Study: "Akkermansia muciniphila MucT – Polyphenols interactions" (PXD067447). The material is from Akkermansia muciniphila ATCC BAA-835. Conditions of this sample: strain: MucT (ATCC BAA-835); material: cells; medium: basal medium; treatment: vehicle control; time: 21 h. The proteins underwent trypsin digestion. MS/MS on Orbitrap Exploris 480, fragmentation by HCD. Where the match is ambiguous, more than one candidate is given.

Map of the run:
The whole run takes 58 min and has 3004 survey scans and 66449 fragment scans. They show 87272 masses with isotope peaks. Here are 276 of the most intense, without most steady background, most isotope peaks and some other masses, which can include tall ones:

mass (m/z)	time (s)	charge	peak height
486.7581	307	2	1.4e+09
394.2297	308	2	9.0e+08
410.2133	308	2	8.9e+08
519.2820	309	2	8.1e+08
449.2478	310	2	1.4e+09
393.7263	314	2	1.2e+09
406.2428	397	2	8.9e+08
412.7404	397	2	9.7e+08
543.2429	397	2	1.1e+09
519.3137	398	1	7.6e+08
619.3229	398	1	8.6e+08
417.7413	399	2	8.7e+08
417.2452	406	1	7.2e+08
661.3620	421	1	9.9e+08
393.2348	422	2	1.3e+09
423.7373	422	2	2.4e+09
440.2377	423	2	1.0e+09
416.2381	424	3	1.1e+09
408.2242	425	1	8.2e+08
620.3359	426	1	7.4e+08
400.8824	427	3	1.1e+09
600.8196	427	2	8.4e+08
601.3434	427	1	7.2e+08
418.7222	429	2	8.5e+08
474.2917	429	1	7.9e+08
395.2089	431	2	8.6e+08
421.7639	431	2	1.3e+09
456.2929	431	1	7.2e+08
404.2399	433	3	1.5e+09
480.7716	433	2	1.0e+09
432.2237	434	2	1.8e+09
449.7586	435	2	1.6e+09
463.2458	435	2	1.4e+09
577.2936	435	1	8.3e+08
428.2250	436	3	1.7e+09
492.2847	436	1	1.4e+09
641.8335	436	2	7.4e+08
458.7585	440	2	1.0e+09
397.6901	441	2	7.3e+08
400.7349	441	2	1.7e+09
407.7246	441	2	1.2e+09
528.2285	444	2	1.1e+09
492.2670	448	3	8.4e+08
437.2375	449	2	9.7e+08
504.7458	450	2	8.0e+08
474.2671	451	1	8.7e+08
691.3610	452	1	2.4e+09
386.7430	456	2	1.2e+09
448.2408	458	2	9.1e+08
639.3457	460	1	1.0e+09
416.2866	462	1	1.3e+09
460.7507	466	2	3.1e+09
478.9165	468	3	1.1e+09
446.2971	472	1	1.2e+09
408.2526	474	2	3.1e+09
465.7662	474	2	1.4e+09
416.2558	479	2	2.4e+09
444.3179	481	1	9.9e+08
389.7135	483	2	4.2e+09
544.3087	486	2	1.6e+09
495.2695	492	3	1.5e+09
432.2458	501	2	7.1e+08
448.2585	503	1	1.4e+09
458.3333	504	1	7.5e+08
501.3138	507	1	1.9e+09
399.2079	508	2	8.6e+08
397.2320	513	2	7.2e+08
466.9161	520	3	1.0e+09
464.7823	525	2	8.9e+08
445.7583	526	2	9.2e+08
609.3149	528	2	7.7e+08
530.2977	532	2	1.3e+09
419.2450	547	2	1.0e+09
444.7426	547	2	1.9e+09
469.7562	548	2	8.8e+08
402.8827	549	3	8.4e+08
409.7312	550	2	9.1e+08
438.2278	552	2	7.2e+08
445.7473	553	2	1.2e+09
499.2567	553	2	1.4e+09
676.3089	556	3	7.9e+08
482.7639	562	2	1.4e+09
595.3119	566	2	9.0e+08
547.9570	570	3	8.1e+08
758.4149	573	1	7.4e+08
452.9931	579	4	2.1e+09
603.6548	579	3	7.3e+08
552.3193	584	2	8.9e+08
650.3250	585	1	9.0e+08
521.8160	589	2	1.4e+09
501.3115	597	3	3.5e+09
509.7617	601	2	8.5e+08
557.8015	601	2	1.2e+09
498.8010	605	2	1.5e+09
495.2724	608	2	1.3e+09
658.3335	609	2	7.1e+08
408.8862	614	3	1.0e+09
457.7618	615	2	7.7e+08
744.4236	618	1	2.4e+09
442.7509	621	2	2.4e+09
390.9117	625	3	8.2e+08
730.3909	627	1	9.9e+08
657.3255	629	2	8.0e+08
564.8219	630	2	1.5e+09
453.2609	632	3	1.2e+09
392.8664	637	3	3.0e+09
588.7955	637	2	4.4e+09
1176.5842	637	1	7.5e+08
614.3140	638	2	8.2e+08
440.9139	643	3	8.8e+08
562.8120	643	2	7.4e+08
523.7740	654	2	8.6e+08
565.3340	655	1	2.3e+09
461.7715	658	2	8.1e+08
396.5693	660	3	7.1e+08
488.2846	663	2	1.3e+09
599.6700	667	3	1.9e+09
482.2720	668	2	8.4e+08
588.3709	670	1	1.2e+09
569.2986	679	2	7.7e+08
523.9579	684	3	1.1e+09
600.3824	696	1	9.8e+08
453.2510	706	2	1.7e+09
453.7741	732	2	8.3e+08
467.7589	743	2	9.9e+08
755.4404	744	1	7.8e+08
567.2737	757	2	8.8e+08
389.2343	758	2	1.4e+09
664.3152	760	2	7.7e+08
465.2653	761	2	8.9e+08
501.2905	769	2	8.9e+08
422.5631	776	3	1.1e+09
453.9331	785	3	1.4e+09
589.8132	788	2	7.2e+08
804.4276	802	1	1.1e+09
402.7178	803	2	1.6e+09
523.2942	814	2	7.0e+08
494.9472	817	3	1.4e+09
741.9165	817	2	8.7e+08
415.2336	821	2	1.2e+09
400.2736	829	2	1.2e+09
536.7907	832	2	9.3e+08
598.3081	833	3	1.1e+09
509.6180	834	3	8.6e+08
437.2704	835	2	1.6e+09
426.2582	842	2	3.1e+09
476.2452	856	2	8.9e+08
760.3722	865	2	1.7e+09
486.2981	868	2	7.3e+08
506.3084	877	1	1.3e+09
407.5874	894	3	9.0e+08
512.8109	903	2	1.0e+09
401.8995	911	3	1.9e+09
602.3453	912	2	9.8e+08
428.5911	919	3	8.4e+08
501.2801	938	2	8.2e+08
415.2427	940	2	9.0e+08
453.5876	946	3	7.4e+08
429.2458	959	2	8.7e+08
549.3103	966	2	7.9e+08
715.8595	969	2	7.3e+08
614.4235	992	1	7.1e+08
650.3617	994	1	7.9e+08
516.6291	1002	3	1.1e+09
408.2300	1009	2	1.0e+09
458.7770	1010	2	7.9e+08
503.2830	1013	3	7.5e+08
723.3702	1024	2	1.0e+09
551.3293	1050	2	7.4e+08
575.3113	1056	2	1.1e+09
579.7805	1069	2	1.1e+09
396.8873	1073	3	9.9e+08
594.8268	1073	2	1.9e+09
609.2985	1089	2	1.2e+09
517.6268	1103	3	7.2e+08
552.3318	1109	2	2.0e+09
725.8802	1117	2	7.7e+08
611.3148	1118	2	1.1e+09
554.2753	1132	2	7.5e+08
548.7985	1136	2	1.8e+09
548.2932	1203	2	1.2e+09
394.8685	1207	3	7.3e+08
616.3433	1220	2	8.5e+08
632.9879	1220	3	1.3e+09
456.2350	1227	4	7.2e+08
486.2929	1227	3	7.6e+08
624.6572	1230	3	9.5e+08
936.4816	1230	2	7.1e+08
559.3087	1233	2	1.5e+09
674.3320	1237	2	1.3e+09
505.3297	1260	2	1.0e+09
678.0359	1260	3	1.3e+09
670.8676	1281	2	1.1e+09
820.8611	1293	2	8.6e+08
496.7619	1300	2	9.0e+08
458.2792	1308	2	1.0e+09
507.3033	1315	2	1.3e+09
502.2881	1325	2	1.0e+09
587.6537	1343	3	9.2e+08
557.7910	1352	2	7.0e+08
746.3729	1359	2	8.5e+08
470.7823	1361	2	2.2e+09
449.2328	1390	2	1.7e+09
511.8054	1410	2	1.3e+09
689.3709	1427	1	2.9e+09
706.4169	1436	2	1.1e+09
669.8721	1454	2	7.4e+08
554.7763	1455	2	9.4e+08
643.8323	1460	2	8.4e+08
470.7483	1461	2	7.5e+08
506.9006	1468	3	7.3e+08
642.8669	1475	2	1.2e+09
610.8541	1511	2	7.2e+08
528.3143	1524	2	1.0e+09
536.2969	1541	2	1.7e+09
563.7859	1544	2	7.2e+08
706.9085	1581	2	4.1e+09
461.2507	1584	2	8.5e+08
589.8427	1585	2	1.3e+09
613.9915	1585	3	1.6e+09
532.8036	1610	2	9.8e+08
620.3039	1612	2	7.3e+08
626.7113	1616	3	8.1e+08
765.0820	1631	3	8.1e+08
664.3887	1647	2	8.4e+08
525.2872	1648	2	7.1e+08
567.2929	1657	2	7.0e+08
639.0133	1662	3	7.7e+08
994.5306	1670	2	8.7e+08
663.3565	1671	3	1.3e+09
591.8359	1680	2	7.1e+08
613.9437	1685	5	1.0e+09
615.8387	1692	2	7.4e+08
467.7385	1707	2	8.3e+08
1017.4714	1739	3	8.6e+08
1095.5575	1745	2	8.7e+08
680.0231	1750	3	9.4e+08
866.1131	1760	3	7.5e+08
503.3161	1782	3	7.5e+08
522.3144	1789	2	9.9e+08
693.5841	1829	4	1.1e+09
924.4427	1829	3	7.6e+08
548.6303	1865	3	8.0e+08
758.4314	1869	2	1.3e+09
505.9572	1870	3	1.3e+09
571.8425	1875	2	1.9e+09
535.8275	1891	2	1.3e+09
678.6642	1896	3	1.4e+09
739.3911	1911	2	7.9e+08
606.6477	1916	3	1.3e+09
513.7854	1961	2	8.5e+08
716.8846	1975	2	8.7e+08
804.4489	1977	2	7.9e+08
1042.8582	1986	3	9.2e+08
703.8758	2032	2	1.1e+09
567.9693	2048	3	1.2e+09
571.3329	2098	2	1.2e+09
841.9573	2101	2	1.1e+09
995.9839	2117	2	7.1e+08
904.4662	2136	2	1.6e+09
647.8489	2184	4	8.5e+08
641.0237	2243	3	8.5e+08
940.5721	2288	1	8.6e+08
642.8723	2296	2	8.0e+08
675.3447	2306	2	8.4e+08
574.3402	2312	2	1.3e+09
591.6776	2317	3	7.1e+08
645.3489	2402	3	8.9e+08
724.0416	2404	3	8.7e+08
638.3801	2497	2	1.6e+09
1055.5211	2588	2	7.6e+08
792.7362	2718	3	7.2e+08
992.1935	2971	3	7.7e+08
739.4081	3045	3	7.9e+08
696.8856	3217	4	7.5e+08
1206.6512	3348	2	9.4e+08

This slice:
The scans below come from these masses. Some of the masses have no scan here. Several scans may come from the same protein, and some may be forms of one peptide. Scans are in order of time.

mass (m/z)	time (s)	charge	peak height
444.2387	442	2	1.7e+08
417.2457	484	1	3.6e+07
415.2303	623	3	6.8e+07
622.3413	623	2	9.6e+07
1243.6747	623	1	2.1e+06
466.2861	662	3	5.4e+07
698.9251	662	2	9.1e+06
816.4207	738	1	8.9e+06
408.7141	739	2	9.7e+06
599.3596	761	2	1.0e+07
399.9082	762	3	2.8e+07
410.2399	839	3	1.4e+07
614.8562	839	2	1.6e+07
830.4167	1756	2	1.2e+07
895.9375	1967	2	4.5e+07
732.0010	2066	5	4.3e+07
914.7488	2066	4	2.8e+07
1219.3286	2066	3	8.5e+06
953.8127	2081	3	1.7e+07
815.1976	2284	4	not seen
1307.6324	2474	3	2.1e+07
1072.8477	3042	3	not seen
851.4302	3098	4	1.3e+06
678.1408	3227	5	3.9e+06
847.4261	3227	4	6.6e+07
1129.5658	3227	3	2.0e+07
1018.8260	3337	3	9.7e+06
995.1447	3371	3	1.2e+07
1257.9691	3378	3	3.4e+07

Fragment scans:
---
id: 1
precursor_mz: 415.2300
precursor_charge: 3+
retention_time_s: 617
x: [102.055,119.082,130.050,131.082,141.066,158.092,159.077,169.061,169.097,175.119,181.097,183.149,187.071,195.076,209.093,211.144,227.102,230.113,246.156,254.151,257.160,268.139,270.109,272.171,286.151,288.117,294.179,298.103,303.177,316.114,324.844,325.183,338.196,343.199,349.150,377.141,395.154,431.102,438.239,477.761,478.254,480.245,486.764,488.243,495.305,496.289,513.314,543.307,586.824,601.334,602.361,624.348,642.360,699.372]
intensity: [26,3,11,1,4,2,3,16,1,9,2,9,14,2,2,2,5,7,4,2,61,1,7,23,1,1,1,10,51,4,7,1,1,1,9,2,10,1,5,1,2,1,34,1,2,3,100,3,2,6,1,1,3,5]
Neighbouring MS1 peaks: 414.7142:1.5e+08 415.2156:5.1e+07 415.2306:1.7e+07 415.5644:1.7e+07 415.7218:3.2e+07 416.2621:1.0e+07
Identified fragments: y1 +R 175.119; y6^2+ 338.196; y8^2+ +AE 438.239; y9^2+ +P 486.764; y9^3+ 324.844; y10^2+ +I 543.307; y11^2+ +S 586.824; b2 +AS 159.077; y1-17 158.092; y9-18^2+ 477.761; y9-17^2+ 478.254; b2-18 141.066; b3-18 254.151; a2 131.082; immonium E 102.055
Interpretation: ASIPAETTAARR (0.90)
Protein: Trigger factor (tig, B2UQZ3)
Likely interfering peptide: EGEPLGAR (2+, m/z 414.72): b2 187.071; y2 246.156; y3 303.177; b3 316.114; y5 513.314; y6 642.360

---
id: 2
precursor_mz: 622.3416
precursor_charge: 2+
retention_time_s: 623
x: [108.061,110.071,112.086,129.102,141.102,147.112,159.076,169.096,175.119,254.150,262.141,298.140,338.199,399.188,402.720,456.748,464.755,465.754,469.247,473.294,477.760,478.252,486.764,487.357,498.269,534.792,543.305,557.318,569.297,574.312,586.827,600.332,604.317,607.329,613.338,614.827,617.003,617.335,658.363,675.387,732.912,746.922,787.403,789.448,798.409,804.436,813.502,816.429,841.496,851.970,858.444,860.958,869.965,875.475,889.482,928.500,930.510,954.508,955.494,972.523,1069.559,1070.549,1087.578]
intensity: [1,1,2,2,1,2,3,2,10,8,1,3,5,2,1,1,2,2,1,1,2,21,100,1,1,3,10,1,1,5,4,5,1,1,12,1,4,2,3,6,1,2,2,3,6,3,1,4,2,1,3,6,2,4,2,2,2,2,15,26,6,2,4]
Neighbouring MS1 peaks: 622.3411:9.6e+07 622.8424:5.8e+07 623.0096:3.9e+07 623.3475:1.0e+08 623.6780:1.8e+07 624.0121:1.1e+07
The same neutral mass as scan 1, at another charge and at about the same time. Recurring here: that scan's b2, y1, y6^2+, y9^2+, y10^2+ and y11^2+.
Identified fragments: y1 +R 175.119; y4 +AAR 473.294; y6 +TT 675.387; y6^2+ 338.199; y7 +E 804.436; y7^2+ 402.720; y8 +A 875.475; y9 +P 972.523; y9^2+ 486.764; y10^2+ +I 543.305; y11^2+ +S 586.827; b2 +AS 159.076; b6 569.297; b11 1069.559; y5-17 557.318; y6-17 658.363; y7-17 787.403; y8-17 858.444; y9-18 954.508; y9-17 955.494; y9-18^2+ 477.760; y9-17^2+ 478.252; y10-17^2+ 534.792; b3-18 254.150; parent-18^2+ 613.338; internal PA-28 141.102; internal PA 169.096; internal PAE 298.140; internal PAET 399.188; immonium R-17 112.086
Interpretation: ASIPAETTAARR (0.99)
Protein: Trigger factor (tig, B2UQZ3)

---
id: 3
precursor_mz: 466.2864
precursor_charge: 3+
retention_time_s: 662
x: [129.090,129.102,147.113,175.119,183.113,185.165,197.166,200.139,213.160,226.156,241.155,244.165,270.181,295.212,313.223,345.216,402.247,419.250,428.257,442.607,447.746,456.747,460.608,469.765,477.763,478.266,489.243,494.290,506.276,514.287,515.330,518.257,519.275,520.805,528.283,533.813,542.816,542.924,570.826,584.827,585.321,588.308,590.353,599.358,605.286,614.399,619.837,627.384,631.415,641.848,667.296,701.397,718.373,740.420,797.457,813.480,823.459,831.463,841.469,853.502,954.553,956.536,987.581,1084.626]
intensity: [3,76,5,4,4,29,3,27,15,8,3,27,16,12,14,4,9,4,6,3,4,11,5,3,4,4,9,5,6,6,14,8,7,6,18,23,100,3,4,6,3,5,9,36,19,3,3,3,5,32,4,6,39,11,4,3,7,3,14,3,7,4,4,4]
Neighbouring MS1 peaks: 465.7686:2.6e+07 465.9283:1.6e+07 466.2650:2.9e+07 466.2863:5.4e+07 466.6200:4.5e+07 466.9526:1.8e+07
Identified fragments: y1 +K 147.113; y2 +P 244.165; y3 +T 345.216; y6 +PGK 627.384; y9 +GFR 987.581; y9^2+ 494.290; y10 +P 1084.626; y10^2+ 542.816; y11^2+ +L 599.358; y12^3+ +K 442.607; b2 +AK 200.139; b3 +L 313.223; y1-18 129.102; y2-18 226.156; y10-18^2+ 533.813; y11-18^2+ 590.353; b2-17 183.113; b3-18 295.212; parent-17^3+ 460.608
Interpretation: AKLPGFRPGKTPK (0.99)
Protein: Trigger factor (tig, B2UQZ3)
Likely interfering peptide: VILSGGQEK (2+, m/z 465.77): b2 213.160; y5 518.257; y6 605.286; y7 718.373; y8 831.463

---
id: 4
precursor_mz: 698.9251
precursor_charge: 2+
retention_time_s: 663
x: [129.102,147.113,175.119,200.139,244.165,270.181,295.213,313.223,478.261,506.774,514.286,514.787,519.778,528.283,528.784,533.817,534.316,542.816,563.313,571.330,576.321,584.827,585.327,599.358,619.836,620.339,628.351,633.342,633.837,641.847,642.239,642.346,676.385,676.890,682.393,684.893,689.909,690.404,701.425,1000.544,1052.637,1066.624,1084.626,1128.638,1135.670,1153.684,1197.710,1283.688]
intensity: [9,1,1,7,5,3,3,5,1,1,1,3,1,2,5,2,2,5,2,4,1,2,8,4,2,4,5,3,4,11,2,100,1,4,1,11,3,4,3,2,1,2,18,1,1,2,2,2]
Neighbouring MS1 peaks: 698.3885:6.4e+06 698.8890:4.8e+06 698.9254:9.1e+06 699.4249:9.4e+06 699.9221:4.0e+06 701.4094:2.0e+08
The same neutral mass as scan 3, in a different charge state and at about the same time. Shared peaks include scan 3's b2, b3, y1, y2, y10, y10^2+ and y11^2+.
Identified fragments: y1 +K 147.113; y2 +P 244.165; y10 1084.626; y10^2+ 542.816; y11 +L 1197.710; y11^2+ 599.358; b2 +AK 200.139; b3 +L 313.223; b10 1052.637; b11 +T 1153.684; y1-18 129.102; y10-18 1066.624; y10-18^2+ 533.817; b3-18 295.213; b11-18 1135.670; parent-17^2+ 690.404; y10-18^2+ isotope 534.316
Interpretation: AKLPGFRPGKTPK (0.90)
Protein: Trigger factor (tig, B2UQZ3)

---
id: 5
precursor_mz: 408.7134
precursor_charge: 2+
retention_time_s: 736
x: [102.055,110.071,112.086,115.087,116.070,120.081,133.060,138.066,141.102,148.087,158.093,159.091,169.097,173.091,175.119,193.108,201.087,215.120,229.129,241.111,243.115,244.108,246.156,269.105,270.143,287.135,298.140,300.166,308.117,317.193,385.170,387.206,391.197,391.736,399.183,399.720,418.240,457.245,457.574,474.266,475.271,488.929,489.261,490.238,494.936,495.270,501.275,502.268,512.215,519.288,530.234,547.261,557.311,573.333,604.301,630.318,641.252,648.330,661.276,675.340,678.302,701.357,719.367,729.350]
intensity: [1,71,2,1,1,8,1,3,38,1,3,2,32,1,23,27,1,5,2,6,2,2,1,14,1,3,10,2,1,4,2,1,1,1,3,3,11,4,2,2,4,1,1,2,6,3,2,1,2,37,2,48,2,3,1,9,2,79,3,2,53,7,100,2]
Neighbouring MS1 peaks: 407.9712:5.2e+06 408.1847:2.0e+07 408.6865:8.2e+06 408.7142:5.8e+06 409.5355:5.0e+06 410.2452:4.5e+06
Identified fragments: y1 +R 175.119; y2 +A 246.156; y3 +A 317.193; y4 +T 418.240; y5 +T 519.288; y6 +E 648.330; y7 +A 719.367; b2 +PA 169.097; b3 +E 298.140; b4 +T 399.183; y1-17 158.093; y2-17 229.129; y3-17 300.166; y5-18 501.275; y6-18 630.318; y7-18 701.357; a2 141.102; a3 270.143; internal TA 173.091; internal AE 201.087; immonium E 102.055; immonium R-17 112.086
Interpretation: PAETTAAR (0.99)
Protein: Trigger factor (tig, B2UQZ3)

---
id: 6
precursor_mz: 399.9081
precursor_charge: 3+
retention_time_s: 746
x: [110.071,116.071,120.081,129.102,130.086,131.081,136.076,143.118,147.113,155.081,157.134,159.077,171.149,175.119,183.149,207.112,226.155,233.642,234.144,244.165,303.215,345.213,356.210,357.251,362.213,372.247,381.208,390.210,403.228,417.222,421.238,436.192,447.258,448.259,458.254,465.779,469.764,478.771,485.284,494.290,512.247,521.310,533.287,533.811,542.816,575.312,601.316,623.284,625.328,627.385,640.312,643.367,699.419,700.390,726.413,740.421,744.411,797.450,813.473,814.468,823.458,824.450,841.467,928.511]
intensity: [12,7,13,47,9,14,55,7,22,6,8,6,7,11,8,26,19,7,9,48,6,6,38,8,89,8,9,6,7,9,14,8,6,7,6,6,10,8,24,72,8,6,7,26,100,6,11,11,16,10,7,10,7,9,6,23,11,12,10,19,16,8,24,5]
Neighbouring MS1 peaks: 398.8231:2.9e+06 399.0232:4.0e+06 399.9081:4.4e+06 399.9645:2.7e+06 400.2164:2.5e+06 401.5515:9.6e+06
Compared with scan 4, this peptide measures about 199.13 Da lighter. Recurring here: scan 4's y1, y2 and y10^2+.
Identified fragments: y1 +K 147.113; y2 +P 244.165; y3 +T 345.213; y6 +PGK 627.385; y8^2+ +FR 465.779; y9^2+ +G 494.290; y10^2+ +P 542.816; y10^3+ 362.213; y1-18 129.102; y1-17 130.086; y2-18 226.155; y9-18^2+ 485.284; y10-18^2+ 533.811; a2 183.149; immonium F 120.081
Interpretation: LPGFRPGKTPK (0.99)
Protein: Trigger factor (tig, B2UQZ3)

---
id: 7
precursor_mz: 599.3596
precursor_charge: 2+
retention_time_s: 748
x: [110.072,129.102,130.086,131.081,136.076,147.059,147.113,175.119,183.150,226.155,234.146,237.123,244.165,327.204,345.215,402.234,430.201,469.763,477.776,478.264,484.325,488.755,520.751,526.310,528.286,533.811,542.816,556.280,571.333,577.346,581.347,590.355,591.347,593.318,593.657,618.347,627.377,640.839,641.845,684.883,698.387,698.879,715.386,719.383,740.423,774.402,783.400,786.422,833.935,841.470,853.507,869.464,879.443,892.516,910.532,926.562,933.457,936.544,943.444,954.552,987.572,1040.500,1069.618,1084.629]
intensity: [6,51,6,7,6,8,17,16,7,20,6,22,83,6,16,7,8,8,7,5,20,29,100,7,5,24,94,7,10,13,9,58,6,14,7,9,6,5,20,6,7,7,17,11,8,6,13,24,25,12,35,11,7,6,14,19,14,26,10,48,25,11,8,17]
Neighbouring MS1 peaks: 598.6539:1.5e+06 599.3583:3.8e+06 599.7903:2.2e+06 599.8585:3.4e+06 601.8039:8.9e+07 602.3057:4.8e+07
Same neutral mass as scan 6, at another charge and at about the same time. The peaks in common include that scan's y1, y2, y3, y6 and y10^2+.
Identified fragments: y1 +K 147.113; y2 +P 244.165; y3 +T 345.215; y6 +PGK 627.377; y9 +GFR 987.572; y10 +P 1084.629; y10^2+ 542.816; b5 571.333; b8 +PGK 853.507; b9 +T 954.552; b9^2+ 477.776; b10^2+ +P 526.310; y1-18 129.102; y1-17 130.086; y2-18 226.155; y3-18 327.204; y10-18^2+ 533.811; b9-18 936.544; a2 183.150; a9 926.562; parent-18^2+ 590.355
Interpretation: LPGFRPGKTPK (0.99)
Protein: Trigger factor (tig, B2UQZ3)

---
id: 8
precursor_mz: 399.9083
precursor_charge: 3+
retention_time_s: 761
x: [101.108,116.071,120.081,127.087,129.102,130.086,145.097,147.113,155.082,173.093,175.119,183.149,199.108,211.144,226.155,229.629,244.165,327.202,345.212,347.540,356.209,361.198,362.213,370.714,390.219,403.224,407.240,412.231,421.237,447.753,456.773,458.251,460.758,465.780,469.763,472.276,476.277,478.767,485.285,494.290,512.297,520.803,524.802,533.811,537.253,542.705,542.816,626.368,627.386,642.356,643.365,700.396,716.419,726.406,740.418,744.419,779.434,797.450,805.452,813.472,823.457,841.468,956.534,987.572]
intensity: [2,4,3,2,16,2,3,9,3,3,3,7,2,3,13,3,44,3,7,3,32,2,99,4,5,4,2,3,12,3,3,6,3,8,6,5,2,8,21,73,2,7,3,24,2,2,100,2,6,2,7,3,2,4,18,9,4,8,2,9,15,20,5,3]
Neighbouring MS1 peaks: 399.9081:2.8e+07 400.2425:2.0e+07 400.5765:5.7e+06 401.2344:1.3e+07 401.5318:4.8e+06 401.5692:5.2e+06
The same precursor as scan 6 and at about the same time. The peaks in common include that scan's y1, y2, y3, y6, y8^2+, y9^2+, y10^2+ and y10^3+.
Identified fragments: y1 +K 147.113; y2 +P 244.165; y3 +T 345.212; y6 +PGK 627.386; y8^2+ +FR 465.780; y9 +G 987.572; y9^2+ 494.290; y10^2+ +P 542.816; y10^3+ 362.213; b2 +LP 211.144; y1-18 129.102; y1-17 130.086; y2-18 226.155; y3-18 327.202; y8-18^2+ 456.773; y9-18^2+ 485.285; y10-18^2+ 533.811; a2 183.149; internal PG-28 127.087; internal PG 155.082; internal TP 199.108; internal GFR 361.198; internal PGFR 458.251; immonium K 101.108; immonium F 120.081
Interpretation: LPGFRPGKTPK (0.99)
Protein: Trigger factor (tig, B2UQZ3)

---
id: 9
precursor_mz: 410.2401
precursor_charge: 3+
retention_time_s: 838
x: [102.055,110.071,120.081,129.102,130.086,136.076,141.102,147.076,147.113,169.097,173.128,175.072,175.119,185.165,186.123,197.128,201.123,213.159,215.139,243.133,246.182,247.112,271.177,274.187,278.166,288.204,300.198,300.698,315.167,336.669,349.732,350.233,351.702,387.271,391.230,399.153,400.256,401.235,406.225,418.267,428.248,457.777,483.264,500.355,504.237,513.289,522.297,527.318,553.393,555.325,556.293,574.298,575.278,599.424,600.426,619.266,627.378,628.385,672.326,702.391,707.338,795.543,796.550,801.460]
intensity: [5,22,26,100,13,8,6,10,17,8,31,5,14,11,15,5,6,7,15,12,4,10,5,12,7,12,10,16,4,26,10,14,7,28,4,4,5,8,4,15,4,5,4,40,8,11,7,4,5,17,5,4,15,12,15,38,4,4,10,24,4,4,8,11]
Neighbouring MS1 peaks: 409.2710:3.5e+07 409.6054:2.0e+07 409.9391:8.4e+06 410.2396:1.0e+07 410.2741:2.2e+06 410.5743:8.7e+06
Identified fragments: y1 +K 147.113; y2 +V 246.182; y4 +AT 418.267; y5 +H 555.325; y5^2+ 278.166; y6 +F 702.391; y6^2+ 351.702; y7 +V 801.460; y7^2+ 401.235; y8^2+ +L 457.777; y9^2+ +E 522.297; y10^3+ +K 391.230; b2 +GK 186.123; b3 +E 315.167; b4 +L 428.248; b5 +V 527.318; b7^2+ +FH 406.225; y1-18 129.102; y1-17 130.086; y4-18 400.256; y4-17^2+ 201.123; y9-18^2+ 513.289; b2-17 169.097; b9-18^2+ 483.264; immonium E 102.055; immonium H 110.071; immonium F 120.081
Interpretation: GKELVFHATVK (0.99)
Protein: Trigger factor (tig, B2UQZ3)
Likely interfering peptide: SSKKPVVLVIR (3+, m/z 409.27): b2 175.072; y1 175.119; y2 288.204; y3 387.271; y4 500.355; y5 599.424; b6 627.378; y7 795.543

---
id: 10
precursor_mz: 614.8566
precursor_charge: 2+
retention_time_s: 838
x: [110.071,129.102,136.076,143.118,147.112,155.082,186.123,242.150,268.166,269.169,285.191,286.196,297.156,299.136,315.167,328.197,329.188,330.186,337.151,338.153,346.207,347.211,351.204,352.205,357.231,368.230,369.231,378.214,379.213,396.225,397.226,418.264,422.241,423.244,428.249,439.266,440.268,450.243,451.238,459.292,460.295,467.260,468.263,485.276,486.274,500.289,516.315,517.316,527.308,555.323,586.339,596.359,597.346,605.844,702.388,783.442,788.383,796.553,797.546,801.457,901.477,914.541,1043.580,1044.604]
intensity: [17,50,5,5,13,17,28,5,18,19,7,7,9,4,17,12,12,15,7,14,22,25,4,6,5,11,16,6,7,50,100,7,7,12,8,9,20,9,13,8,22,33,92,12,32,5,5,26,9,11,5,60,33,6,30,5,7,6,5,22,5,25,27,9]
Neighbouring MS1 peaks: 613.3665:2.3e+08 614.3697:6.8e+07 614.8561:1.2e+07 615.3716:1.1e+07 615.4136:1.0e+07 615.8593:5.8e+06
Same neutral mass as scan 9, at another charge and at about the same time. The peaks in common include scan 9's b3, b4, b5, y1, y4, y5, y6 and y7.
Identified fragments: y1 +K 147.112; y4 +ATV 418.264; y5 +H 555.323; y6 +F 702.388; y7 +V 801.457; y8 +L 914.541; y9 +E 1043.580; y10^2+ +K 586.339; b2 +GK 186.123; b3 +E 315.167; b4 +L 428.249; b5 +V 527.308; y1-18 129.102; y7-18 783.442; b3-18 297.156; b6-17^2+ 329.188; b7-18^2+ 397.226; parent-18^2+ 605.844; immonium H 110.071
Interpretation: GKELVFHATVK (0.99)
Protein: Trigger factor (tig, B2UQZ3)

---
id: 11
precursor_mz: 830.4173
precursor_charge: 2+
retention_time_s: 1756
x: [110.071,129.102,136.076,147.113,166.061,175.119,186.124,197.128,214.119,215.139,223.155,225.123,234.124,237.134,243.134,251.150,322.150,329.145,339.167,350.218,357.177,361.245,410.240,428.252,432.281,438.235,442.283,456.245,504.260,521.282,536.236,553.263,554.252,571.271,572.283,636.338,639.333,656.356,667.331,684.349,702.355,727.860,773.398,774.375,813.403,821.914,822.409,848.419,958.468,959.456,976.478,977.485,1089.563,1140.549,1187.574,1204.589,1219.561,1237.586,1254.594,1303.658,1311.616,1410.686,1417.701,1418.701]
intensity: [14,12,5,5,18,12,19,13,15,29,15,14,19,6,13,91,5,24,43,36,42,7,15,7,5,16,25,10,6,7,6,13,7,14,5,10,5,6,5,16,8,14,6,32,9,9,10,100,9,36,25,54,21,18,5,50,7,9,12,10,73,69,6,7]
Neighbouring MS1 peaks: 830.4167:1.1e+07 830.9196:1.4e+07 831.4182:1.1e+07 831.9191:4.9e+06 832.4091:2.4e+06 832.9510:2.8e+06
Identified fragments: y1 +K 147.113; y3 +TL 361.245; y4 +A 432.281; y6 +CT 636.338; y8 +PD 848.419; y9 +Q 976.478; y10 +I 1089.563; y11 +D 1204.589; y12 +V 1303.658; y13 +N 1417.701; b2 +EI 243.134; b3 +N 357.177; b4 +V 456.245; b5 +D 571.271; y1-18 129.102; y9-18 958.468; y9-17 959.456; b2-18 225.123; b3-18 339.167; b4-18 438.235; b5-18 553.263; b5-17 554.252; b6-17 667.331; a2 215.139; a4 428.252; internal NV-28 186.124; internal NV 214.119; internal NVD 329.145; y13 isotope 1418.701
Interpretation: EINVDIQPDCTATLK (0.99)
Protein: Trigger factor (tig, B2UQZ3)

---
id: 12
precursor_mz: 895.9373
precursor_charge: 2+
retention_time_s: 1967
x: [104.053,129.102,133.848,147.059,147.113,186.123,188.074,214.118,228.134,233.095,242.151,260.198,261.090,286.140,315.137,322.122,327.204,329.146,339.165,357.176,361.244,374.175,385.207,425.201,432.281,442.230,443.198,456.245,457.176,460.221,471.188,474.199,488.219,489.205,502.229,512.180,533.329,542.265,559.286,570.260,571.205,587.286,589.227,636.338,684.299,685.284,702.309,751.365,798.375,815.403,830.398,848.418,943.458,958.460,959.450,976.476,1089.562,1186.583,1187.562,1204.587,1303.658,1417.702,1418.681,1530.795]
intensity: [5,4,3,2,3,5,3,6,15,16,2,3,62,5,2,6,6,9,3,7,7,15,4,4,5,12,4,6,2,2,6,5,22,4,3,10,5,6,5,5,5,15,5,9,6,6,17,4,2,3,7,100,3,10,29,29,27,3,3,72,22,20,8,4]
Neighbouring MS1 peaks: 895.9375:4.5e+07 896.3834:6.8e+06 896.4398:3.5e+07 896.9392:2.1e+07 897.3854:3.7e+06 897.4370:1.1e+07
Compared with scan 11, this peptide measures about 131.04 Da heavier. Shared peaks include that scan's y4, y6, y8, y9, y10, y11, y12 and y13. Moved by the same mass: scan 11's b2 to 374.175 (b3 here), b3 to 488.219 (b4 here), b4 to 587.286 (b5 here), b5 to 702.309 (b6 here).
Identified fragments: y1 +K 147.113; y2 +L 260.198; y3 +T 361.244; y4 +A 432.281; y5 +T 533.329; y6 +C 636.338; y7 +D 751.365; y8 +P 848.418; y9 +Q 976.476; y10 +I 1089.562; y11 +D 1204.587; y12 +V 1303.658; y13 +N 1417.702; y14 +I 1530.795; b2 +ME 261.090; b3 +I 374.175; b4 +N 488.219; b5 +V 587.286; b6 +D 702.309; b7 +I 815.403; b8 +Q 943.458; y1-18 129.102; y9-18 958.460; y9-17 959.450; y11-18 1186.583; y11-17 1187.562; b4-17 471.188; b5-17 570.260; b6-18 684.299; b6-17 685.284; b7-17 798.375; a2 233.095; a4 460.221; internal NV-28 186.123; internal NV 214.118; internal IN 228.134; internal IQ 242.151; internal INV 327.204; internal NVD 329.146; internal EIN-18 339.165; internal EIN 357.176; internal INVD 442.230; internal EINV 456.245; internal PDCTAT 589.227; immonium M 104.053
Interpretation: MEINVDIQPDCTATLK (0.99)
Protein: Trigger factor (tig, B2UQZ3)

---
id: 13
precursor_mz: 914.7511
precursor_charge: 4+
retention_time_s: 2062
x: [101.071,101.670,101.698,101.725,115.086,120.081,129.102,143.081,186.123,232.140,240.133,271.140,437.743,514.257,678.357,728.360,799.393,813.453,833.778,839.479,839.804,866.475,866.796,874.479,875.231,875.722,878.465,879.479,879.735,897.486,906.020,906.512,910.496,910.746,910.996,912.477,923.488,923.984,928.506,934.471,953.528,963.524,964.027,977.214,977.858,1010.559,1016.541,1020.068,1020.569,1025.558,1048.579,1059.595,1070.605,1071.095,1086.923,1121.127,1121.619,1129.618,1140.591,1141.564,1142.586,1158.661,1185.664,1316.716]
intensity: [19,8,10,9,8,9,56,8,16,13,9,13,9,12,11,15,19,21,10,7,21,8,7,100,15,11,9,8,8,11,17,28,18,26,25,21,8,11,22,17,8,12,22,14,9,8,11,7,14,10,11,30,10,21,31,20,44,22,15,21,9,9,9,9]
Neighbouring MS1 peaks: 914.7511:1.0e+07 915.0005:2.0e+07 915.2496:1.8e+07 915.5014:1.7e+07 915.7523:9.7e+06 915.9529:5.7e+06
Identified fragments: y2 +GR 232.140; y6 678.357; y8 +PV 874.479; y8^2+ 437.743; y10 +GK 1059.595; y11 +V 1158.661; y16^2+ 813.453; y18^2+ +GK 906.020; y19^2+ +D 963.524; y20^2+ +L 1020.068; y21^2+ +T 1070.605; y22^2+ +T 1121.127; y24^3+ +FK 839.479; b2 +AA 143.081; b3 +Q 271.140; b5 +KD 514.257; b7 +DV 728.360; b8 +A 799.393; b9 +I 912.477; b10 +I 1025.558; b11 +D 1140.591; b17^2+ 923.488; b25^3+ 866.475; y18-17^2+ 897.486; a2 115.086; parent-17^4+ 910.496; internal GK 186.123; immonium Q 101.071; immonium F 120.081; parent-17^4+ isotope 910.746; parent-17^4+ 2nd isotope 910.996; b17^2+ isotope 923.984; y19^2+ isotope 964.027; y20^2+ isotope 1020.569; y22^2+ isotope 1121.619
Interpretation: AAQKDDVAIIDFKTTLDGKPVAEAVGKPVGFLEGR (0.99)
Protein: Trigger factor (tig, B2UQZ3)

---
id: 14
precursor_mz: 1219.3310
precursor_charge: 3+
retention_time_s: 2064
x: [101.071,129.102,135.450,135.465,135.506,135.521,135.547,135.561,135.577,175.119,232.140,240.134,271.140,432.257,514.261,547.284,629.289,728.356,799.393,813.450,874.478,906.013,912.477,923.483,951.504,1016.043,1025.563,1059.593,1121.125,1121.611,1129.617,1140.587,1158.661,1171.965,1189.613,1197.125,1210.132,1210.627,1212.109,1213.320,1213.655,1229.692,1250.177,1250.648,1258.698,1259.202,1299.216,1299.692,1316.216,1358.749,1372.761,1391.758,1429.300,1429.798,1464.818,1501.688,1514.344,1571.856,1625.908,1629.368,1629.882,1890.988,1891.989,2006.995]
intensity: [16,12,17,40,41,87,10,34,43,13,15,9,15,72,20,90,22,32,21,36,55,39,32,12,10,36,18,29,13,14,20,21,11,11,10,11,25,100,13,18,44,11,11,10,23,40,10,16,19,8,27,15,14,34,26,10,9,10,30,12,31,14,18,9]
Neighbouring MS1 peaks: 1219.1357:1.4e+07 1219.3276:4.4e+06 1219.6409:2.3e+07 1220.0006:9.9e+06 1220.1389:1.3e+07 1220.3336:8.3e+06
Same neutral mass as scan 13, at another charge and at about the same time. Recurring here: scan 13's b17^2+, y2, y8, y10, y11, y16^2+, y18^2+ and y22^2+.
Identified fragments: y1 +R 175.119; y2 +G 232.140; y8 874.478; y10 +GK 1059.593; y11 +V 1158.661; y12 +A 1229.692; y13 +E 1358.749; y14 +A 1429.798; y16 +PV 1625.908; y16^2+ 813.450; y18^2+ +GK 906.013; y22^2+ 1121.125; y24^2+ +FK 1258.698; y25^2+ +D 1316.216; y26^2+ +I 1372.761; y27^2+ +I 1429.300; y28^2+ +A 1464.818; y29^2+ +V 1514.344; y30^2+ +D 1571.856; y31^2+ +D 1629.368; y33^3+ +QK 1171.965; b3 +AAQ 271.140; b5 +KD 514.261; b6 +D 629.289; b7 +V 728.356; b8 +A 799.393; b9 +I 912.477; b10 +I 1025.563; b11 +D 1140.587; b17^2+ 923.483; b19^2+ +GK 1016.043; b27^2+ 1391.758; y24-17^2+ 1250.177; parent-18^3+ 1213.320; parent-17^3+ 1213.655; immonium Q 101.071; y24^2+ isotope 1259.202; y31^2+ isotope 1629.882
Interpretation: AAQKDDVAIIDFKTTLDGKPVAEAVGKPVGFLEGR (0.99)
Protein: Trigger factor (tig, B2UQZ3)

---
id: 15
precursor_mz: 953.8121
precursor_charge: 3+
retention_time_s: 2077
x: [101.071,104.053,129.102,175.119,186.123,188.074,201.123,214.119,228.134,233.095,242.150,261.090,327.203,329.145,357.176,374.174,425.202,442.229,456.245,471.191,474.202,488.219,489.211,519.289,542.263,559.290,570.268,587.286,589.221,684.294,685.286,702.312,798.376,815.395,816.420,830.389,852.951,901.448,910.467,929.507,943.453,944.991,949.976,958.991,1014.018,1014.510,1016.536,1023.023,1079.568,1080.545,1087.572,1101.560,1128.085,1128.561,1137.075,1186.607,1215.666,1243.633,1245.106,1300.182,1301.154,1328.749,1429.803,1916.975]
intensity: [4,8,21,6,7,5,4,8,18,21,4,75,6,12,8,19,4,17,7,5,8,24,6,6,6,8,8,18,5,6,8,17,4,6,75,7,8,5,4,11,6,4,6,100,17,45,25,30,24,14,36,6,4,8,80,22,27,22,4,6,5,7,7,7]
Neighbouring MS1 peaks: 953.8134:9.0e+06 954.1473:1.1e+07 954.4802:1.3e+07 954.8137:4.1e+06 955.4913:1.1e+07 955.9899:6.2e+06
Compared with scan 12, this peptide measures about 1068.55 Da heavier. Recurring here: that scan's b2, b3, b4, b5, b6, b7 and b8. Moved by the same mass: scan 12's y1 to 1215.666 (y12 here), y2 to 1328.749 (y13 here), y3 to 1429.803 (y14 here), y8 to 1916.975 (y19 here).
Identified fragments: y1 +R 175.119; y5 519.289; y8 +PAE 816.420; y9 +I 929.507; y10 +S 1016.536; y11 +A 1087.572; y12 +K 1215.666; y13 +L 1328.749; y14 +T 1429.803; y17^2+ +CTA 852.951; y18^2+ +D 910.467; y19 +P 1916.975; y19^2+ 958.991; y20^2+ +Q 1023.023; y21^2+ +I 1079.568; y22^2+ +D 1137.075; y23^2+ +V 1186.607; y24^2+ +N 1243.633; y25^2+ +I 1300.182; b2 +ME 261.090; b3 +I 374.174; b4 +N 488.219; b5 +V 587.286; b6 +D 702.312; b7 +I 815.395; b8 +Q 943.453; y9-18^2+ 456.245; y19-18^2+ 949.976; y20-18^2+ 1014.018; y20-17^2+ 1014.510; y22-17^2+ 1128.561; b4-17 471.191; b6-18 684.294; b6-17 685.286; b7-17 798.376; a2 233.095; a5 559.290; internal NV-28 186.123; internal SI 201.123; internal NV 214.119; internal IN 228.134; internal IQ 242.150; internal INV 327.203; internal NVD 329.145; internal EIN 357.176; internal INVD 442.229; immonium Q 101.071; immonium M 104.053
Interpretation: MEINVDIQPDCTATLKASIPAETTAAR (0.99)
Protein: Trigger factor (tig, B2UQZ3)

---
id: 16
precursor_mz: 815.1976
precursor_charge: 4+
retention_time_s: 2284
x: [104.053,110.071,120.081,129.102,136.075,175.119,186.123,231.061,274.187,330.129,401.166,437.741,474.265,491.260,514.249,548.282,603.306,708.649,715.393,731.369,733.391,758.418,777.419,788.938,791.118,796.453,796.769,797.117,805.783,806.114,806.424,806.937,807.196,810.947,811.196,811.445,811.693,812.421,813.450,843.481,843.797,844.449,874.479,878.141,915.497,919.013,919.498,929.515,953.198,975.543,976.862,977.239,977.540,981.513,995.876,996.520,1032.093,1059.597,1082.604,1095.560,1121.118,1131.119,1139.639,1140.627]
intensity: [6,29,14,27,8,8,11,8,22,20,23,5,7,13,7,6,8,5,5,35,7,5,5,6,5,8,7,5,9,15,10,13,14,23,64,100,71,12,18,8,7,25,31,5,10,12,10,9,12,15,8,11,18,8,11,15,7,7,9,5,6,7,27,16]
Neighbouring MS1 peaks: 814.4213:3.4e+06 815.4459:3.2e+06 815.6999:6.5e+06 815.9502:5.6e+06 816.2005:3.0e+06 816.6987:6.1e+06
Compared with scan 14, this peptide measures about 398.21 Da lighter. Recurring here: scan 14's y1, y8, y10, y16^2+ and y22^2+.
Identified fragments: y1 +R 175.119; y4 +LEG 474.265; y7 +VGF 777.419; y8 +P 874.479; y8^2+ 437.741; y10 +GK 1059.597; y14^2+ 715.393; y16^2+ +PV 813.450; y22^2+ 1121.118; y26^3+ 915.497; y27^3+ +I 953.198; b2 +DD 231.061; b3 +V 330.129; b4 +A 401.166; b5 +I 514.249; immonium F 120.081
Interpretation: DDVAIIDFKTTLDGKPVAEAVGKPVGFLEGR (0.90)
Protein: Trigger factor (tig, B2UQZ3)

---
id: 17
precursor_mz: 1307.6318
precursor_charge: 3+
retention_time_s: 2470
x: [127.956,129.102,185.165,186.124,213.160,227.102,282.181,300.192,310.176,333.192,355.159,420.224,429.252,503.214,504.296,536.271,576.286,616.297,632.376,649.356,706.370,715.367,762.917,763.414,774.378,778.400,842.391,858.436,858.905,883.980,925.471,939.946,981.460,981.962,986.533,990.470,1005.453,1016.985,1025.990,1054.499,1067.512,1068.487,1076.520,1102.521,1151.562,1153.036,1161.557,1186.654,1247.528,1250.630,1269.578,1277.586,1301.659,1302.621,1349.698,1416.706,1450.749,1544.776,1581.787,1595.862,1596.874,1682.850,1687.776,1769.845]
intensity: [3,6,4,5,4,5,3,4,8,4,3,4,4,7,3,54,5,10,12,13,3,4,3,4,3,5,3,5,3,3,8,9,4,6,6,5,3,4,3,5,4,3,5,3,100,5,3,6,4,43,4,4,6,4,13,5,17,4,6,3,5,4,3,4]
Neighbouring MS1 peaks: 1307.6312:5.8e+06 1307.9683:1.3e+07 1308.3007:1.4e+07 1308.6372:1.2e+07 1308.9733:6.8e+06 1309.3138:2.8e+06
Identified fragments: y2 +YK 310.176; y4 +PE 536.271; y5 +L 649.356; y6 +E 778.400; y7 +F 925.471; y9 +PE 1151.562; y9^2+ 576.286; y10 +V 1250.630; y11 +V 1349.698; y12 +T 1450.749; y13 +M 1581.787; y14 +T 1682.850; b2 +VL 213.160; b3 +S 300.192; b6 +FGK 632.376; b9 +PEQ 986.533; b11 +SL 1186.654; b13 +DD 1416.706; b17^2+ 939.946; b18^2+ +T 990.470; b19^2+ +A 1025.990; b20^2+ +T 1076.520; y1-18 129.102; b3-18 282.181; b4-18 429.252; b18-18^2+ 981.460; b18-17^2+ 981.962; b19-18^2+ 1016.985; b20-18^2+ 1067.512; b22-18^2+ 1161.557; b24-18^2+ 1277.586; a2 185.165; internal GK 186.124; internal PE 227.102; internal FGK 333.192; internal PEQ 355.159; internal SFGK 420.224; internal PEFE 503.214; internal PEFEL 616.297
Interpretation: VLSFGKPEQSLDDQGNYTATSTMTVVPEFELPEYK (0.99)
Protein: Trigger factor (tig, B2UQZ3)

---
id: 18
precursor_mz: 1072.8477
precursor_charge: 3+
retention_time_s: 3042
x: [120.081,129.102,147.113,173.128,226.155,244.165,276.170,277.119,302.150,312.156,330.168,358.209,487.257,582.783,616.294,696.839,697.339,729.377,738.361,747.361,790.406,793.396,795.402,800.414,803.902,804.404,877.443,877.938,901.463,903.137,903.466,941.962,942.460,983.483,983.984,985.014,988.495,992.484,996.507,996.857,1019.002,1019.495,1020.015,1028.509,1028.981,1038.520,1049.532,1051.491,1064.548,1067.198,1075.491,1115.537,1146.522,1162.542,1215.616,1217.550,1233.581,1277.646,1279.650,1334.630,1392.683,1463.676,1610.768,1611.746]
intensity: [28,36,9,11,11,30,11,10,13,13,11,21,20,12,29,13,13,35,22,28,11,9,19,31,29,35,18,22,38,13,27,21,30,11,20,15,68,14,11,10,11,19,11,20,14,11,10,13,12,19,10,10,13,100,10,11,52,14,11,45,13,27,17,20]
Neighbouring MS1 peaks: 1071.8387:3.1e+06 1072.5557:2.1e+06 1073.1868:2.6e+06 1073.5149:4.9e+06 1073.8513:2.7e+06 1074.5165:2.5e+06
Identified fragments: y1 +K 147.113; y2 +P 244.165; y3 +N 358.209; y4 +E 487.257; y5 +E 616.294; y6 +L 729.377; y7 +A 800.414; y8 +T 901.463; y9 +S 988.495; y10 +C(pam) 1162.542; y11 +A 1233.581; y12 +T 1334.630; y13 +E 1463.676; b2 +FK 276.170; b6 793.396; b9^2+ +EEL 582.783; b10 +L 1277.646; b11 +D 1392.683; b11^2+ 696.839; b12^2+ +T 747.361; b13^2+ +L 803.902; b14^2+ +F 877.443; b15^2+ +E 941.962; b16^2+ +T 992.484; y1-18 129.102; y2-18 226.155; b12-18^2+ 738.361; b13-17^2+ 795.402; b16-18^2+ 983.483; b16-17^2+ 983.984; b17-18^2+ 1019.002; b17-17^2+ 1019.495; internal FE 277.119; internal LDT-18 312.156; internal LDT 330.168; immonium F 120.081; b11^2+ isotope 697.339; b13^2+ isotope 804.404; b14^2+ isotope 877.938; b15^2+ isotope 942.460
Interpretation: FKKEMEEELLDTLFETAC(pam)STALEENPK (0.90)
Protein: Trigger factor (tig, B2UQZ3)

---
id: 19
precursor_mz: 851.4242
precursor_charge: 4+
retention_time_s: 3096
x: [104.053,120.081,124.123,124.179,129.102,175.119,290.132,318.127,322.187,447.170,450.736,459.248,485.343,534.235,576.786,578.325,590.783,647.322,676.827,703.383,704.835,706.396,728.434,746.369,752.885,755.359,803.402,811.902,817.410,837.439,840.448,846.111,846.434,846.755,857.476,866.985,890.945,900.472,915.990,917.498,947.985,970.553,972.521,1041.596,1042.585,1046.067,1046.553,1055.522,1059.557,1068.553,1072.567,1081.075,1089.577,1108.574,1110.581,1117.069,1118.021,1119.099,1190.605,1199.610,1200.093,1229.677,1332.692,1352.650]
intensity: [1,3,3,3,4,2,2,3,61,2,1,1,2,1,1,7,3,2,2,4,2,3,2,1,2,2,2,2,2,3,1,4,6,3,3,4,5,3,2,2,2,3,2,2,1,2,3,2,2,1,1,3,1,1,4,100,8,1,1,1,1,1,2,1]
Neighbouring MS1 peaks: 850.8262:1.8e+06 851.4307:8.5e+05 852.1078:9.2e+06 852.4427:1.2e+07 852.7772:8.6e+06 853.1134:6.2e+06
Identified fragments: y4 485.343; y6 +EN 728.434; y7 +E 857.476; y8 +L 970.553; y9 +A 1041.596; y11 +ST 1229.677; y12 +C 1332.692; y14^2+ +TA 752.885; y15^2+ +E 817.410; y16^2+ +F 890.945; y19^2+ +DTL 1055.522; b8^2+ 534.235; b9^2+ +L 590.783; b10^2+ +L 647.322; b11^2+ +D 704.835; b12^2+ +T 755.359; b13^2+ +L 811.902; y1-18 129.102; y7-17 840.448; b13-17^2+ 803.402; immonium M 104.053; immonium F 120.081
Interpretation: FKKEM(ox)EEELLDTLFETACSTALEENPKLK (0.99)
Protein: Trigger factor (tig, B2UQZ3)
Likely interfering peptide: MWEFLDRFINITAPNIRDFR (3+, m/z 852.11): y1 175.119; b2 318.127; y2 322.187; b3 447.170; y5 706.396; y7 917.498; y9 1089.577; b10 1352.650

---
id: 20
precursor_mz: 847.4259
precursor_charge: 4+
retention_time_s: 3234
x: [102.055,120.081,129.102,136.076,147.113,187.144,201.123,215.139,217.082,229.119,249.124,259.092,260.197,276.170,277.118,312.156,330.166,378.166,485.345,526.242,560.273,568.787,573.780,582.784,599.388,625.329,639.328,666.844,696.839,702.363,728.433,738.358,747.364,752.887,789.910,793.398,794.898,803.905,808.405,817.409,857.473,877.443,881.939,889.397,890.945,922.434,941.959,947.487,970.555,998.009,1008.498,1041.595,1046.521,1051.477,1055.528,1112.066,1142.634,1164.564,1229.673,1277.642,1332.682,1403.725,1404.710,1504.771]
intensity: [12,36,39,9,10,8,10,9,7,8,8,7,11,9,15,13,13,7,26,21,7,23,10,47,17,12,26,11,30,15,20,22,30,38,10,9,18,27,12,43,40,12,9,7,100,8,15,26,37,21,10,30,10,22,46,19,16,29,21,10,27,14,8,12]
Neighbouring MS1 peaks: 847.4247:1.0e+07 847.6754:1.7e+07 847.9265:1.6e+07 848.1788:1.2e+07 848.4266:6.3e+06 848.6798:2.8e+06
Compared with scan 19, this peptide measures about 15.99 Da lighter. Recurring here: scan 19's y8, y9, y11, y12, y14^2+, y15^2+, y16^2+ and y19^2+. Shifted by that mass, divided by the ion's charge: scan 19's b8^2+ to 526.242, b9^2+ to 582.784, b10^2+ to 639.328, b11^2+ to 696.839, b12^2+ to 747.364.
Identified fragments: y1 +K 147.113; y2 +L 260.197; y4 +PK 485.345; y5 +N 599.388; y6 +E 728.433; y7 +E 857.473; y8 +L 970.555; y9 +A 1041.595; y10 +T 1142.634; y11 +S 1229.673; y12 +C 1332.682; y12^2+ 666.844; y13 +A 1403.725; y13^2+ 702.363; y14 +T 1504.771; y14^2+ 752.887; y15^2+ +E 817.409; y16^2+ +F 890.945; y17^2+ +L 947.487; y18^2+ +T 998.009; y19^2+ +D 1055.528; y20^2+ +L 1112.066; b2 +FK 276.170; b6 793.398; b7 +E 922.434; b8 +E 1051.477; b8^2+ 526.242; b9 +L 1164.564; b9^2+ 582.784; b10 +L 1277.642; b10^2+ 639.328; b11^2+ +D 696.839; b12^2+ +T 747.364; b13^2+ +L 803.905; b14^2+ +F 877.443; b15^2+ +E 941.959; y1-18 129.102; y15-18^2+ 808.405; y16-18^2+ 881.939; y19-18^2+ 1046.521; b9-18^2+ 573.780; b12-18^2+ 738.358; b13-18^2+ 794.898; internal TL-28 187.144; internal LD-28 201.123; internal TL 215.139; internal DT 217.082; internal LD 229.119; internal FE-28 249.124; internal EE 259.092; internal FE 277.118; internal LDT-18 312.156; internal LDT 330.166; internal FET 378.166; immonium E 102.055; immonium F 120.081
Interpretation: FKKEMEEELLDTLFETACSTALEENPKLK (0.99)
Protein: Trigger factor (tig, B2UQZ3)

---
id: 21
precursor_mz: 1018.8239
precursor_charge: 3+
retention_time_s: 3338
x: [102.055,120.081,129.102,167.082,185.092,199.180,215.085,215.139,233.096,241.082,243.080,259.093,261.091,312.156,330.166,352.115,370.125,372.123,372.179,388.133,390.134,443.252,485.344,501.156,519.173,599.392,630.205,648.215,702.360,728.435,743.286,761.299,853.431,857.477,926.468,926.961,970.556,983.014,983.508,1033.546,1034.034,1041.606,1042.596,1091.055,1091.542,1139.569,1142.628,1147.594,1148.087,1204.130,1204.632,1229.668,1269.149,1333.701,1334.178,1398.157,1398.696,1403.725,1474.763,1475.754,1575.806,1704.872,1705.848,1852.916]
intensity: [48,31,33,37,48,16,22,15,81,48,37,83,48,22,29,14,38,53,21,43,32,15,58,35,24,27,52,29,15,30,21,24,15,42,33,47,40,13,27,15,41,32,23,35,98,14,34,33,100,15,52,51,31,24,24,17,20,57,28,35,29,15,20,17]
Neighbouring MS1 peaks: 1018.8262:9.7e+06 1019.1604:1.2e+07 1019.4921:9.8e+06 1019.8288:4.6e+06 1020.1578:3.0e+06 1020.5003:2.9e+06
Compared with scan 20, the neutral mass is about 332.22 Da lighter. Recurring here: scan 20's y4, y5, y6, y7, y8, y9, y10 and y11.
Identified fragments: y4 485.344; y5 +N 599.392; y6 +E 728.435; y7 +E 857.477; y8 +L 970.556; y9 +A 1041.606; y10 +T 1142.628; y11 +S 1229.668; y12 +C(pam) 1403.725; y12^2+ 702.360; y13 +A 1474.763; y14 +T 1575.806; y15 +E 1704.872; y16^2+ +F 926.468; y17^2+ +L 983.014; y18^2+ +T 1033.546; y19^2+ +D 1091.055; y20^2+ +L 1147.594; y21^2+ +L 1204.130; b2 +EM 261.091; b3 +E 390.134; b4 +E 519.173; b5 +E 648.215; b6 +L 761.299; b24^2+ 1398.157; y1-18 129.102; b2-18 243.080; b3-18 372.123; b4-18 501.156; b5-18 630.205; b6-18 743.286; a1 102.055; a2 233.096; internal TL 215.139; internal EE-18 241.082; internal EE 259.093; internal LDT-18 312.156; internal LDT 330.166; internal EEL 372.179; internal LLDT 443.252; immonium F 120.081; y17^2+ isotope 983.508; y13 isotope 1475.754
Interpretation: EMEEELLDTLFETAC(pam)STALEENPKLK (0.90)
Protein: Trigger factor (tig, B2UQZ3)

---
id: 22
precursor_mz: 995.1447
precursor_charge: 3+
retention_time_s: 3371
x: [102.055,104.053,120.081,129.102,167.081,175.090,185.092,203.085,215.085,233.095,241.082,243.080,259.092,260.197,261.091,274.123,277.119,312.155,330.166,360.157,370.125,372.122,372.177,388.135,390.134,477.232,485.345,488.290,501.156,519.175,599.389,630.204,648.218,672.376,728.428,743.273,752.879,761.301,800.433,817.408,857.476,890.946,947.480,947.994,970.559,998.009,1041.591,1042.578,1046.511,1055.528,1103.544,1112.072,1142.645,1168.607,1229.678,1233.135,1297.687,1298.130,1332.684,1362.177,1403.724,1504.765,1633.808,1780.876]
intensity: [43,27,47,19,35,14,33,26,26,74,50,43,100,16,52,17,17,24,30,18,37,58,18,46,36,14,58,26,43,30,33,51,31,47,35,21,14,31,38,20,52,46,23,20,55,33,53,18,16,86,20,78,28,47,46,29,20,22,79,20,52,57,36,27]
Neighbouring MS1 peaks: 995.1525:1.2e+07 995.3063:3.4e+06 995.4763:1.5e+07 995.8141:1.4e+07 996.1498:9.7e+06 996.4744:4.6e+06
Compared with scan 21, this peptide measures about 71.04 Da lighter. Shared peaks include scan 21's y4, y5, y6, y7, y8, y9, y10 and y11. Moved by the same mass, divided by the ion's charge: that scan's y12 to 1332.684, y13 to 1403.724, y14 to 1504.765, y15 to 1633.808, y16^2+ to 890.946.
Identified fragments: y2 +LK 260.197; y4 +PK 485.345; y5 +N 599.389; y6 +E 728.428; y7 +E 857.476; y8 +L 970.559; y9 +A 1041.591; y10 +T 1142.645; y11 +S 1229.678; y12 +C 1332.684; y13 +A 1403.724; y14 +T 1504.765; y14^2+ 752.879; y15 +E 1633.808; y15^2+ 817.408; y16 +F 1780.876; y16^2+ 890.946; y17^2+ +L 947.480; y18^2+ +T 998.009; y19^2+ +D 1055.528; y20^2+ +L 1112.072; y21^2+ +L 1168.607; y22^2+ +E 1233.135; y24^2+ +EE 1362.177; b2 +EM 261.091; b3 +E 390.134; b4 +E 519.175; b5 +E 648.218; b6 +L 761.301; y1-18 129.102; y19-18^2+ 1046.511; y20-17^2+ 1103.544; b2-18 243.080; b3-18 372.122; b5-18 630.204; a1 102.055; a2 233.095; internal EE-18 241.082; internal EE 259.092; internal FE 277.119; internal LDT-18 312.155; internal LDT 330.166; internal EEE-18 370.125; internal EEL 372.177; internal EEE 388.135; internal DTLF 477.232; immonium M 104.053; immonium F 120.081
Interpretation: EMEEELLDTLFETACSTALEENPKLK (0.99)
Protein: Trigger factor (tig, B2UQZ3)

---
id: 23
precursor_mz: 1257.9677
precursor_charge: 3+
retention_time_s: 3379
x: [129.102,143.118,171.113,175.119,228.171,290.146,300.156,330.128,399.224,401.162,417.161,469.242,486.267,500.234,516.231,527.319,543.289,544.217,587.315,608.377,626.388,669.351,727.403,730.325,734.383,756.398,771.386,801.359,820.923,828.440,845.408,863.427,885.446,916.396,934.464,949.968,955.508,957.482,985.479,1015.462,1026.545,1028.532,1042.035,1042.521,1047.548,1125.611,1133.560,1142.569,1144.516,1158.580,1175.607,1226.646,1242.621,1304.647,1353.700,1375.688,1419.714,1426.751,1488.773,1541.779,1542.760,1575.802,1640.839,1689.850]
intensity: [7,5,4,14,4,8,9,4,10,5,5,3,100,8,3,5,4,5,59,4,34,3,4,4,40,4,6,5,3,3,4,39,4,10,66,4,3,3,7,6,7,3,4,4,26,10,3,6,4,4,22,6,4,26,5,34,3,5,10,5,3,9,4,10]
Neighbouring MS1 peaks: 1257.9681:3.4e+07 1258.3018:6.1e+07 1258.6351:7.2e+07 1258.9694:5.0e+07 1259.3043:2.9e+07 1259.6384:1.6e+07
Identified fragments: y1 +R 175.119; y2 +D 290.146; y4 +PV 486.267; y5 +T 587.315; y6 +F 734.383; y7 +E 863.427; y8 +A 934.464; y9 +I 1047.548; y10 +Q 1175.607; y11 +E 1304.647; y12 +A 1375.688; y13 +L 1488.773; y14 +S 1575.802; y15 +N 1689.850; b2 +GI 171.113; b3 +E 300.156; b4 +V 399.224; b5 +K 527.319; b6 +V 626.388; b10 1026.545; b11 +V 1125.611; b14 +TEA 1426.751; b15 +D 1541.779; b15^2+ 771.386; b16 +V 1640.839; b16^2+ 820.923; b17^2+ +E 885.446; b18^2+ +E 949.968; b19^2+ +A 985.479; b20^2+ +L 1042.035; b22^2+ +NS 1142.569; b27^2+ 1419.714; y4-17 469.242; y7-18 845.408; y10-17 1158.580; b6-18 608.377; b13-18^2+ 669.351; b22-18^2+ 1133.560; a2 143.118; internal VK 228.171; internal EEA 330.128; internal TEAD 417.161; internal PSSEV 500.234
Interpretation: GIEVKVPSSEVTEADVEEALNSLAEQIAEFTPVDR (0.99)
Protein: Trigger factor (tig, B2UQZ3)

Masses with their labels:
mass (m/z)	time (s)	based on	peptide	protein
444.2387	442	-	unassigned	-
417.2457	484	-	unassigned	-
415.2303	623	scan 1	ASIPAETTAARR	tig
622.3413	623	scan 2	ASIPAETTAARR	tig
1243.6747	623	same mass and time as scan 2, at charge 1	ASIPAETTAARR	tig
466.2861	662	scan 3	AKLPGFRPGKTPK	tig
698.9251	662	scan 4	AKLPGFRPGKTPK	tig
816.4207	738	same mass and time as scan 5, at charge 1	PAETTAAR	tig
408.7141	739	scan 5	PAETTAAR	tig
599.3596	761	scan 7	LPGFRPGKTPK	tig
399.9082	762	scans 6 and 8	LPGFRPGKTPK	tig
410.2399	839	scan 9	GKELVFHATVK	tig
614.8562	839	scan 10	GKELVFHATVK	tig
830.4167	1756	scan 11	EINVDIQPDCTATLK	tig
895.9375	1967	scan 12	MEINVDIQPDCTATLK	tig
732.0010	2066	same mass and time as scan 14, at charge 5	AAQKDDVAIIDFKTTLDGKPVAEAVGKPVGFLEGR	tig
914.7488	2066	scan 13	AAQKDDVAIIDFKTTLDGKPVAEAVGKPVGFLEGR	tig
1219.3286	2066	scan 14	AAQKDDVAIIDFKTTLDGKPVAEAVGKPVGFLEGR	tig
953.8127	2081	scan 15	MEINVDIQPDCTATLKASIPAETTAAR	tig
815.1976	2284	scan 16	DDVAIIDFKTTLDGKPVAEAVGKPVGFLEGR	tig
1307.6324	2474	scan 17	VLSFGKPEQSLDDQGNYTATSTMTVVPEFELPEYK	tig
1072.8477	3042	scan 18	FKKEMEEELLDTLFETAC(pam)STALEENPK	tig
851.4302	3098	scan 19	FKKEM(ox)EEELLDTLFETACSTALEENPKLK	tig
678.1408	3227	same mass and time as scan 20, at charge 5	FKKEMEEELLDTLFETACSTALEENPKLK	tig
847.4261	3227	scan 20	FKKEMEEELLDTLFETACSTALEENPKLK	tig
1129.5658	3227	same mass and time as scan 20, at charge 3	FKKEMEEELLDTLFETACSTALEENPKLK	tig
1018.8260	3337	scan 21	EMEEELLDTLFETAC(pam)STALEENPKLK	tig
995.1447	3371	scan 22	EMEEELLDTLFETACSTALEENPKLK	tig
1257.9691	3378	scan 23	GIEVKVPSSEVTEADVEEALNSLAEQIAEFTPVDR	tig

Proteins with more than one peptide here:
- Scans 1, 2, 3, 4, 5, 6, 7, 8, 9, 10, 11, 12, 13, 14, 15, 16, 17, 18, 19, 20, 21, 22 and 23: 15 peptides of Trigger factor (tig, B2UQZ3). These scans cover residues 1-28, 39-51, 58-191 and 237-247 of its 436 residues.